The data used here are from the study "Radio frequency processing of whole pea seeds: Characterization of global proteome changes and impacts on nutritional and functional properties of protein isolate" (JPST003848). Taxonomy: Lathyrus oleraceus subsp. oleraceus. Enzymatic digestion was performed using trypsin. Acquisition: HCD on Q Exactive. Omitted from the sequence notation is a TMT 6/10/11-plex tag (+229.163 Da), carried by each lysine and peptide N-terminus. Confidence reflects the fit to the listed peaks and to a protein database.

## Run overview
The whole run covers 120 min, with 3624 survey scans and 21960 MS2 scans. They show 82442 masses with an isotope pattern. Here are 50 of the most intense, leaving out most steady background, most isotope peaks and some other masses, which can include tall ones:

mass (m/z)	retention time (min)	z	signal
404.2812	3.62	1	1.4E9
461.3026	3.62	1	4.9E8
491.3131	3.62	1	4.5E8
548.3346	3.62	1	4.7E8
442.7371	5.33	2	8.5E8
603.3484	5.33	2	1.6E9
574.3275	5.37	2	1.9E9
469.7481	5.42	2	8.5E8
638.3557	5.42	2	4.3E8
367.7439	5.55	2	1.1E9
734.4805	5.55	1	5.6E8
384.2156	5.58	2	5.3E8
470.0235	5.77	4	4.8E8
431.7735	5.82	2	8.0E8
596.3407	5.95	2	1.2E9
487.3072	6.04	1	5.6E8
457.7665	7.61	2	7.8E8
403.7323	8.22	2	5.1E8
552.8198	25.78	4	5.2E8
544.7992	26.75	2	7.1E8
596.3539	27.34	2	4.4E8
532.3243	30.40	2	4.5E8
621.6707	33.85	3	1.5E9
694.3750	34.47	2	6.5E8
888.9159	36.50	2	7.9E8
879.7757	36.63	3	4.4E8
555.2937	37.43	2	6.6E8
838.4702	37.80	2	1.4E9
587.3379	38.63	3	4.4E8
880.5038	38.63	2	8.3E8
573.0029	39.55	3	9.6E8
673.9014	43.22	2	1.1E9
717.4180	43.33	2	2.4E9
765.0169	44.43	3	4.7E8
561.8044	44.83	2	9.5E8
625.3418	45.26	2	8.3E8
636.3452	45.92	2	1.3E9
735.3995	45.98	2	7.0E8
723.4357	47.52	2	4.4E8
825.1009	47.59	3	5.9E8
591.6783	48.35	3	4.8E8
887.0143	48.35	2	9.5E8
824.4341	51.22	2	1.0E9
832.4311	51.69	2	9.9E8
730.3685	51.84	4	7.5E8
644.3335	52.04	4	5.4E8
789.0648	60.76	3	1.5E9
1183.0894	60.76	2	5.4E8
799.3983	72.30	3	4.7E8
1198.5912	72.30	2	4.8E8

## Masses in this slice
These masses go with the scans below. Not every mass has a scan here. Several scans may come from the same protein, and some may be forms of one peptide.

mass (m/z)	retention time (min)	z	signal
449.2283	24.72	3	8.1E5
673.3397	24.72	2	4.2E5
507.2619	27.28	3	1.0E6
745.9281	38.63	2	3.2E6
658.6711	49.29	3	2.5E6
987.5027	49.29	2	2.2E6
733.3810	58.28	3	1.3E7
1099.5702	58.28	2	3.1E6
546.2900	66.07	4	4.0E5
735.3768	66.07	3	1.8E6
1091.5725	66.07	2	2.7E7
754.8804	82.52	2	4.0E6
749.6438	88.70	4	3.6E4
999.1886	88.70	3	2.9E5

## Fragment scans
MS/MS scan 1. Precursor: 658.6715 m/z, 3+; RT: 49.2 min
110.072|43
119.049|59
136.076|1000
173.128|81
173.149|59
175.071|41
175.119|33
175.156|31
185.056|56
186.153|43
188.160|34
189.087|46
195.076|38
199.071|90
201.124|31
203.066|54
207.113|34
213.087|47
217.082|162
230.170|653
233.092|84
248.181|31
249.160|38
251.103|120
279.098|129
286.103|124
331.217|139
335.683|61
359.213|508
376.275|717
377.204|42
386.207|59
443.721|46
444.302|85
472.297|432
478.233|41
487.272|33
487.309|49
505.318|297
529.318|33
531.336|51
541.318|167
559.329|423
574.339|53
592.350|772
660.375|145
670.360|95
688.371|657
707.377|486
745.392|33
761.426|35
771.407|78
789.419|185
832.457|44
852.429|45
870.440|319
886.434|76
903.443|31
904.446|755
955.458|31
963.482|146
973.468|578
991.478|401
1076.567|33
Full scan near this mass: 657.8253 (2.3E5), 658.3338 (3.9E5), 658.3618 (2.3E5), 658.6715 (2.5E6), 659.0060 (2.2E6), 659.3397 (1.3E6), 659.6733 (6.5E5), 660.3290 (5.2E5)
Interpretation: ELSETDSIYDSEK
Probability: 99%
Source protein: RuBisCO large subunit-binding protein subunit alpha, chloroplastic (P08926)
Peak identities: y1 at 376.275 | y2 at 505.318 | y3 at 592.350 | y4 at 707.377 | y5 at 870.440 | b1 at 359.213 | b2 at 472.297 | b3 at 559.329 | b4 at 688.371 | b5 at 789.419 | b6 at 904.446 | b7 at 991.478 | y2-H2O at 487.309 | y3-H2O at 574.339 | y5-H2O at 852.429 | b3-H2O at 541.318 | b4-H2O at 670.360 | b5-H2O at 771.407 | b6-H2O at 886.434 | b7-H2O at 973.468 | a1 at 331.217 | a2 at 444.302 | a3 at 531.336 | a4 at 660.375 | a5 at 761.426 | a7 at 963.482 | LS-CO internal at 173.128 | DS-CO internal at 175.071 | DS-H2O internal at 185.056 | SE-CO internal at 189.087 | SE-H2O internal at 199.071 | LS internal at 201.124 | DS internal at 203.066 | SE internal at 217.082 | YD-CO internal at 251.103 | YD internal at 279.098 | imm Y at 136.076 | whole tag at 230.170

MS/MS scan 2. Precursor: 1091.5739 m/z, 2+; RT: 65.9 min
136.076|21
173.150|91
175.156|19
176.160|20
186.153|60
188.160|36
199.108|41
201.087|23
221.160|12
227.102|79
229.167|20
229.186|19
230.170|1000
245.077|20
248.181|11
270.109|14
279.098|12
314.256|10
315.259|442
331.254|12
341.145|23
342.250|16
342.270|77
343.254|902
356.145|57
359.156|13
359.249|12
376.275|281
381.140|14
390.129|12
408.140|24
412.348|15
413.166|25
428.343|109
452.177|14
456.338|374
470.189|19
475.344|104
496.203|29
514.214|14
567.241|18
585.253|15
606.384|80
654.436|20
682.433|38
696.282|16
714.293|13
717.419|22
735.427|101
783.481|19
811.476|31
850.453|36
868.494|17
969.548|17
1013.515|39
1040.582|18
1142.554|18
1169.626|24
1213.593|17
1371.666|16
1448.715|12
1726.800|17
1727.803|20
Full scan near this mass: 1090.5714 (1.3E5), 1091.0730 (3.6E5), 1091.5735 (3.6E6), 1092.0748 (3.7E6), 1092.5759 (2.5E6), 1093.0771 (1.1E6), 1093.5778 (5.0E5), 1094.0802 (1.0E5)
Interpretation: LLPEEGTAEYDEMVK
Probability: 99%
Source protein: Seed linoleate 9S-lipoxygenase-2 (LOX1.2, P14856)
Peak identities: y1 at 376.275 | y2 at 475.344 | y3 at 606.384 | y4 at 735.427 | y5 at 850.453 | y6 at 1013.515 | y7 at 1142.554 | y8 at 1213.593 | y10 at 1371.666 | y13 at 1726.800 | b1 at 343.254 | b2 at 456.338 | b4 at 682.433 | b5 at 811.476 | b6 at 868.494 | b7 at 969.548 | b8 at 1040.582 | b9 at 1169.626 | y1-NH3 at 359.249 | y4-H2O at 717.419 | a1 at 315.259 | a2 at 428.343 | a4 at 654.436 | a5 at 783.481 | PE-CO internal at 199.108 | AE internal at 201.087 | PE internal at 227.102 | DE internal at 245.077 | YD internal at 279.098 | PEE internal at 356.145 | EGTA internal at 359.156 | EYD-H2O internal at 390.129 | EYD internal at 408.140 | PEEG internal at 413.166 | PEEGT internal at 514.214 | PEEGTA internal at 585.253 | imm Y at 136.076 | whole tag at 230.170 | y13 13C at 1727.803

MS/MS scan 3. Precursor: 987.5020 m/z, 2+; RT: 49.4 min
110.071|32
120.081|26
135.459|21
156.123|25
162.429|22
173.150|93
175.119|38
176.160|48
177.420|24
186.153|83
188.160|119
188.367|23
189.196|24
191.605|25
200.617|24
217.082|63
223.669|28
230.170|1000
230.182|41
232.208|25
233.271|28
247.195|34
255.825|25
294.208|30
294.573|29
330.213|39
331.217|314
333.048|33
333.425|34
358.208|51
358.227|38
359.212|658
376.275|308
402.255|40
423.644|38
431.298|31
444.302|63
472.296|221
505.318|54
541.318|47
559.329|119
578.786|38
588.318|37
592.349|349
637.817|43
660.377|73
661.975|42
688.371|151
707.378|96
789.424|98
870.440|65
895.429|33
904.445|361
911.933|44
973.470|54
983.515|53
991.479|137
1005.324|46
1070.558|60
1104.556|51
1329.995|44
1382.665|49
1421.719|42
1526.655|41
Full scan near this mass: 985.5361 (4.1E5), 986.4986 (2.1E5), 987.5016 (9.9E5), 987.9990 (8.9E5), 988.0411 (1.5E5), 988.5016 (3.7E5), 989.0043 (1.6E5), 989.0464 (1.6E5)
Same neutral mass as scan 1, at another charge and at about the same time. Shared peaks include scan 1's b5, b6, b7, y1, y2, y3, y4 and y5.
Interpretation: ELSETDSIYDSEK
Probability: 99%
Source protein: RuBisCO large subunit-binding protein subunit alpha, chloroplastic (P08926)
Peak identities: y1 at 376.275 | y2 at 505.318 | y3 at 592.349 | y4 at 707.378 | y5 at 870.440 | y6 at 983.515 | y7 at 1070.558 | b1 at 359.212 | b2 at 472.296 | b3 at 559.329 | b4 at 688.371 | b5 at 789.424 | b6 at 904.445 | b7 at 991.479 | b8 at 1104.556 | b3-H2O at 541.318 | b7-H2O at 973.470 | a1 at 331.217 | a2 at 444.302 | a4 at 660.377 | SE internal at 217.082 | whole tag at 230.170

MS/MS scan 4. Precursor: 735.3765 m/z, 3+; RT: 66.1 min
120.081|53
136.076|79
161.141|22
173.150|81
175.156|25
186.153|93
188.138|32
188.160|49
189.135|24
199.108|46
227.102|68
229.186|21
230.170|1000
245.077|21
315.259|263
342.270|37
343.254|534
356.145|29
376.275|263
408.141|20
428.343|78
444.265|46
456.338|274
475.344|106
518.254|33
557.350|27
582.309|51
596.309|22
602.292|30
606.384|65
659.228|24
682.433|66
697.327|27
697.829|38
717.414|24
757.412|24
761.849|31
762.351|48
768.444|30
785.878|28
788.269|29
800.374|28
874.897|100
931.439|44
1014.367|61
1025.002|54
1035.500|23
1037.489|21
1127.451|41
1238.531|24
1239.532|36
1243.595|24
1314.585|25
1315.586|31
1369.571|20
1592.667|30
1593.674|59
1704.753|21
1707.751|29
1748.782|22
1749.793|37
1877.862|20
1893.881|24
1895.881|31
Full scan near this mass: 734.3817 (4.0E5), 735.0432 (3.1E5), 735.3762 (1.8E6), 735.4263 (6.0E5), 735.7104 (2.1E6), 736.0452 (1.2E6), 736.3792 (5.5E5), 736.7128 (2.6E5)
Against scan 2, the neutral mass is about 21.97 Da heavier. Recurring here: that scan's b1, b2, b4, y1, y2 and y3. Shifted by that mass: scan 2's y4 to 757.412, y6 to 1035.500, y13 to 1748.782.
Interpretation: LLPEEGTAEYDEMVK and a sodium ion in place of a proton (+21.982 Da), position not fixed by the fragments
Probability: 90%
Source protein: Seed linoleate 9S-lipoxygenase-2 (LOX1.2, P14856)
Peak identities: y1 at 376.275 | y2 at 475.344 | y3 at 606.384 | y4 at 757.412 | y6 at 1035.500 | y6²⁺ at 518.254 | y10²⁺ at 697.327 | y11²⁺ at 761.849 | y13 at 1748.782 | y13²⁺ at 874.897 | y14²⁺ at 931.439 | b1 at 343.254 | b2 at 456.338 | b4 at 682.433 | a1 at 315.259 | a2 at 428.343 | PE-CO internal at 199.108 | PE internal at 227.102 | PEE internal at 356.145 | EYD internal at 408.141 | imm Y at 136.076 | whole tag at 230.170 | y10²⁺ 13C at 697.829 | y11²⁺ 13C at 762.351 | y13 13C at 1749.793

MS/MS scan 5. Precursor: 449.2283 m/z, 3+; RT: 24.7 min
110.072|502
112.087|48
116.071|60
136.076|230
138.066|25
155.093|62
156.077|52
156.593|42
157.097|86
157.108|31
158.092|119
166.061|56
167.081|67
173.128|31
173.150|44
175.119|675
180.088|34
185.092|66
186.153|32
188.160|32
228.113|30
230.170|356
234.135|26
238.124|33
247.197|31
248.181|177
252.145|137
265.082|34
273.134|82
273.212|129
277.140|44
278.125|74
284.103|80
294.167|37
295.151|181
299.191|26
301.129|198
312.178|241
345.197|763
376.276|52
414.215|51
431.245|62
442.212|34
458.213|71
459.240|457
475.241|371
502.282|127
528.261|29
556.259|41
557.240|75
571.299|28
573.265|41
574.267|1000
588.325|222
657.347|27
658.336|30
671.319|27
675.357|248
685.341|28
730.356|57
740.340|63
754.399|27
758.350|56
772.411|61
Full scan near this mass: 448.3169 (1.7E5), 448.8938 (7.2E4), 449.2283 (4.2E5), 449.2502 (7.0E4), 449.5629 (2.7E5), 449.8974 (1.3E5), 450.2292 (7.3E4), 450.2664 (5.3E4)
Interpretation: N[Deamidated]NDPSLYHR
Probability: 95%
Source protein: Seed linoleate 9S-lipoxygenase-2 (LOX1.2, P14856)
Peak identities: y1 at 175.119 | y2 at 312.178 | y2²⁺ at 156.593 | y3 at 475.241 | y3²⁺ at 238.124 | y4 at 588.325 | y5 at 675.357 | y6 at 772.411 | b1 at 345.197 | b2 at 459.240 | b3 at 574.267 | b4 at 671.319 | b5 at 758.350 | y1-H2O at 157.108 | y1-NH3 at 158.092 | y2-H2O at 294.167 | y2-NH3 at 295.151 | y3-NH3 at 458.213 | y4-NH3 at 571.299 | y5-H2O at 657.347 | y5-NH3 at 658.336 | y6-H2O at 754.399 | b2-NH3 at 442.212 | b3-H2O at 556.259 | b3-NH3 at 557.240 | b5-H2O at 740.340 | a2 at 431.245 | a5 at 730.356 | PS-CO internal at 157.097 | PS-H2O internal at 167.081 | PS internal at 185.092 | YH-CO internal at 273.134 | YH internal at 301.129 | LYH internal at 414.215 | imm H at 110.072 | imm R-NH3 at 112.087 | imm Y at 136.076 | whole tag at 230.170

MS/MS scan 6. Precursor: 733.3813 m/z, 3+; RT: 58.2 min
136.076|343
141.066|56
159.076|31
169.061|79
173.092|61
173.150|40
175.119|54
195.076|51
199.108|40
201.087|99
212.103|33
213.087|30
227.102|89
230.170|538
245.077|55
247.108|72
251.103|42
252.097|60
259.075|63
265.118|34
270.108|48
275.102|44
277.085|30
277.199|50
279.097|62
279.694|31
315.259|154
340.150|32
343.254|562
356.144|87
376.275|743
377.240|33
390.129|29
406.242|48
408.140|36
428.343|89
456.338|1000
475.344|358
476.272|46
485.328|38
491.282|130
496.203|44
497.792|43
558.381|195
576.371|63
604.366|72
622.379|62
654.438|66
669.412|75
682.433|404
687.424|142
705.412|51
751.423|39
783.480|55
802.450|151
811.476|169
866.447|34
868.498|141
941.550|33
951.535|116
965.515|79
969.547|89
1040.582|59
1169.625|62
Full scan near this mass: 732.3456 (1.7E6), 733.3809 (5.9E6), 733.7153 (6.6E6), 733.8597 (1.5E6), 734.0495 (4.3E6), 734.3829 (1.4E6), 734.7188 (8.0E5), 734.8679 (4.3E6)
Against scan 2, the neutral mass is about 15.99 Da heavier. Shared peaks include that scan's b4, b5, b6, b7, b8, b9, y1 and y2. Shifted by that mass: that scan's y3 to 622.379, y4 to 751.423, y5 to 866.447.
Interpretation: LLPEEGTAEYDEM[Oxidation]VK
Probability: 99%
Source protein: Seed linoleate 9S-lipoxygenase-2 (LOX1.2, P14856)
Peak identities: y1 at 376.275 | y2 at 475.344 | y3 at 622.379 | y4 at 751.423 | y5 at 866.447 | b1 at 343.254 | b2 at 456.338 | b4 at 682.433 | b5 at 811.476 | b6 at 868.498 | b7 at 969.547 | b8 at 1040.582 | b9 at 1169.625 | y3-CH4SO at 558.381 | y3-H2O at 604.366 | y4-CH4SO at 687.424 | y5-CH4SO at 802.450 | y6-CH4SO at 965.515 | b7-H2O at 951.535 | a1 at 315.259 | a2 at 428.343 | a4 at 654.438 | a5 at 783.480 | a7 at 941.550 | GT-H2O internal at 141.066 | GT internal at 159.076 | TA internal at 173.092 | PE-CO internal at 199.108 | AE internal at 201.087 | PE internal at 227.102 | DE internal at 245.077 | YD-CO internal at 251.103 | EM[Oxidation]-H2O internal at 259.075 | EM[Oxidation] internal at 277.085 | YD internal at 279.097 | PEE internal at 356.144 | EYD-H2O internal at 390.129 | EYD internal at 408.140 | imm Y at 136.076 | whole tag at 230.170

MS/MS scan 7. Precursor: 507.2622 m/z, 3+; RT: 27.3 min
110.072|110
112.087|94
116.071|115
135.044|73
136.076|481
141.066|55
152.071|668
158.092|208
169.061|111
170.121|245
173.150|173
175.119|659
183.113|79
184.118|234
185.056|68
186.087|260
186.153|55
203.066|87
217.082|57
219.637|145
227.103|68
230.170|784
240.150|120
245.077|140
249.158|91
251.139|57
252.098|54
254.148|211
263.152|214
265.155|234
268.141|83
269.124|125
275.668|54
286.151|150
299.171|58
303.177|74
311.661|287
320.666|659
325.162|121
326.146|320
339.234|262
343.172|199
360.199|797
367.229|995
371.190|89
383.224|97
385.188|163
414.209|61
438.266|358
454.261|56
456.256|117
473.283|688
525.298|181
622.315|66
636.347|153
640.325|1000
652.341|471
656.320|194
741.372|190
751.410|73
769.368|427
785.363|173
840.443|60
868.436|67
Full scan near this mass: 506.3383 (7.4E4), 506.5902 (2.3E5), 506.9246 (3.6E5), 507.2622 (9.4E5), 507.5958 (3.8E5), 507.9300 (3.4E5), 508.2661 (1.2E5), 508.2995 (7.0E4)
Interpretation: no reliable match

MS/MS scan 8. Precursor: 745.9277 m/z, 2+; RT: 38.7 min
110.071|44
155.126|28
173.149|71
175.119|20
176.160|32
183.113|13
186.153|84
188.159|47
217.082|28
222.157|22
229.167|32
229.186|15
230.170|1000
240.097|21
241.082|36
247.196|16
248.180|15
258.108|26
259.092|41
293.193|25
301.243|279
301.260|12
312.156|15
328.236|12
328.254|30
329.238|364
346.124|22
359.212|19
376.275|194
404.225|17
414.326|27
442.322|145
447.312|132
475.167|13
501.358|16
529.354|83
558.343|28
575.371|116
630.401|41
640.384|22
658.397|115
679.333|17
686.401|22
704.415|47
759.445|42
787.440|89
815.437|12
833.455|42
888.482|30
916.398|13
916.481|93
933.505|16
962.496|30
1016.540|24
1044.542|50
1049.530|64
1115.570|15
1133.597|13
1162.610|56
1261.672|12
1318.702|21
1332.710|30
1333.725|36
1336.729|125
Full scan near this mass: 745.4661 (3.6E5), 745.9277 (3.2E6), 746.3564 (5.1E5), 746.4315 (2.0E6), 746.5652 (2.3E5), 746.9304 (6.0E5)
Interpretation: VLSEEEQAK
Probability: 99%
Source protein: ATPase inhibitor (KIW84_066175, A0A9D4WF23)
Peak identities: y1 at 376.275 | y2 at 447.312 | y3 at 575.371 | y4 at 704.415 | y5 at 833.455 | y6 at 962.496 | y7 at 1049.530 | y8 at 1162.610 | b1 at 329.238 | b2 at 442.322 | b3 at 529.354 | b4 at 658.397 | b5 at 787.440 | b6 at 916.481 | b7 at 1044.542 | b8 at 1115.570 | y3-NH3 at 558.343 | y4-H2O at 686.401 | y5-H2O at 815.437 | b4-H2O at 640.384 | a1 at 301.243 | a2 at 414.326 | a3 at 501.358 | a4 at 630.401 | a5 at 759.445 | a6 at 888.482 | a7 at 1016.540 | SE internal at 217.082 | EQ-H2O internal at 240.097 | EE-H2O internal at 241.082 | EQ internal at 258.108 | EE internal at 259.092 | SEE internal at 346.124 | SEEE internal at 475.167 | whole tag at 230.170

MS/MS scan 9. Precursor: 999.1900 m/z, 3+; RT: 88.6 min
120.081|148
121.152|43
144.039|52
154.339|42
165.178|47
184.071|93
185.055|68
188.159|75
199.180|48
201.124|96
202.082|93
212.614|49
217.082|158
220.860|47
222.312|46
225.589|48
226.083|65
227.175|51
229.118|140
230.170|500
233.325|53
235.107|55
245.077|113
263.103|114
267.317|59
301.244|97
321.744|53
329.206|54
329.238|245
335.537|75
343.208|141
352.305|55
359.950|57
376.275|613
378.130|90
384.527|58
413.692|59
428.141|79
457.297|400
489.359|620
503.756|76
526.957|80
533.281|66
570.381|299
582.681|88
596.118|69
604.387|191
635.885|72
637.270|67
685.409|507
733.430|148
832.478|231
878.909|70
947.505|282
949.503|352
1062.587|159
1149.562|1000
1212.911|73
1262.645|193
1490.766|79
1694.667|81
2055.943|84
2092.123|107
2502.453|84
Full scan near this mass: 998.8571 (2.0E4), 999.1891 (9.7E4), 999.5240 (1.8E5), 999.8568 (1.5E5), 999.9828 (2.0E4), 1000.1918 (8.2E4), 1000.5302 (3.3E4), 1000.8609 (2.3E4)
Interpretation: VQIDFDSDLIDENSLLSEEDLK
Probability: 99%
Source protein: Anamorsin homolog (KIW84_073998, A0A9D4ZWA8)
Peak identities: y1 at 376.275 | y2 at 489.359 | y3 at 604.387 | y4 at 733.430 | y6 at 949.503 | y7 at 1062.587 | b1 at 329.238 | b2 at 457.297 | b3 at 570.381 | b4 at 685.409 | b5 at 832.478 | b6 at 947.505 | b8 at 1149.562 | b9 at 1262.645 | b11 at 1490.766 | a1 at 301.244 | NS-H2O internal at 184.071 | LI-CO internal at 199.180 | SL internal at 201.124 | NS internal at 202.082 | SE internal at 217.082 | LI internal at 227.175 | ID internal at 229.118 | DF-CO internal at 235.107 | DE internal at 245.077 | DF internal at 263.103 | DFD internal at 378.130 | imm F at 120.081 | whole tag at 230.170

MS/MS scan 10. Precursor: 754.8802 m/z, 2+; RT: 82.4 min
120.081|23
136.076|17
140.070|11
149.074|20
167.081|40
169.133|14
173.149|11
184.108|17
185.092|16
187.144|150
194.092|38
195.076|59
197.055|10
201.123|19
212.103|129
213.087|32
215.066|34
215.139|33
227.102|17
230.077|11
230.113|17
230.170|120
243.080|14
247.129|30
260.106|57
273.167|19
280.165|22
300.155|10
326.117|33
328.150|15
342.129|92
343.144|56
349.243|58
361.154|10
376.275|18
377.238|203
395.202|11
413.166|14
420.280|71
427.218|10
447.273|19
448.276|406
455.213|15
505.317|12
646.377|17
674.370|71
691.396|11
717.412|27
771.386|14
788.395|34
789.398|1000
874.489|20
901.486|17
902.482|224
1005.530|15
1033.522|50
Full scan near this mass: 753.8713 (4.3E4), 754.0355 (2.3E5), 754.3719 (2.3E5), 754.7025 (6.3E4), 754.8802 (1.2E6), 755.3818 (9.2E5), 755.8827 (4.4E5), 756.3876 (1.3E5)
Interpretation: FAPEDIMQTID
Probability: 99%
Source protein: 60S ribosomal protein L26A (KIW84_020132, A0A9D5B266)
Peak identities: y2 at 247.129 | b1 at 377.238 | b2 at 448.276 | b4 at 674.370 | b5 at 789.398 | b6 at 902.482 | b7 at 1033.522 | b5-H2O at 771.386 | a1 at 349.243 | a2 at 420.280 | a4 at 646.377 | a6 at 874.489 | a7 at 1005.530 | TI-CO internal at 187.144 | QT-H2O internal at 212.103 | TI internal at 215.139 | PE internal at 227.102 | QT internal at 230.113 | MQ internal at 260.106 | PED internal at 342.129 | MQT-H2O internal at 343.144 | MQT internal at 361.154 | APED internal at 413.166 | PEDI internal at 455.213 | imm F at 120.081 | whole tag at 230.170

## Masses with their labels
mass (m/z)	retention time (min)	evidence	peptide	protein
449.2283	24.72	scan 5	N[Deamidated]NDPSLYHR	LOX1.2
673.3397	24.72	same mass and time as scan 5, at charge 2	N[Deamidated]NDPSLYHR	LOX1.2
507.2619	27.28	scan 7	unknown	-
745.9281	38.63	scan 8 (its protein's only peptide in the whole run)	VLSEEEQAK	ATPase inhibitor (A0A9D4WF23) (rests on one peptide)
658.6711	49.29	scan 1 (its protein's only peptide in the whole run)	ELSETDSIYDSEK	RuBisCO large subunit-binding protein subunit alpha, chloroplastic (P08926) (rests on one peptide)
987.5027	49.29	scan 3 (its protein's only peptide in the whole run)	ELSETDSIYDSEK	RuBisCO large subunit-binding protein subunit alpha, chloroplastic (P08926) (rests on one peptide)
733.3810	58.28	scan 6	LLPEEGTAEYDEM[Oxidation]VK	LOX1.2
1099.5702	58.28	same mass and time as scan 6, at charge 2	LLPEEGTAEYDEM[Oxidation]VK	LOX1.2
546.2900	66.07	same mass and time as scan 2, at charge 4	LLPEEGTAEYDEMVK	LOX1.2
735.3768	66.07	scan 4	LLPEEGTAEYDEMVK + a sodium ion in place of a proton (+21.982 Da) (site open)	LOX1.2
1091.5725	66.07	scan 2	LLPEEGTAEYDEMVK	LOX1.2
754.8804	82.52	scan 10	FAPEDIMQTID	60S ribosomal protein L26A (A0A9D5B266)
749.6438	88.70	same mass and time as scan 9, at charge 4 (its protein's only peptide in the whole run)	VQIDFDSDLIDENSLLSEEDLK	Anamorsin homolog (A0A9D4ZWA8) (rests on one peptide)
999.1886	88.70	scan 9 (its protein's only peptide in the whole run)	VQIDFDSDLIDENSLLSEEDLK	Anamorsin homolog (A0A9D4ZWA8) (rests on one peptide)

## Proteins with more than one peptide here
- Scans 2, 4, 5 and 6: 2 peptides of Seed linoleate 9S-lipoxygenase-2 (LOX1.2, P14856). These scans cover residues 740-754 and 826-834 of its 864 residues.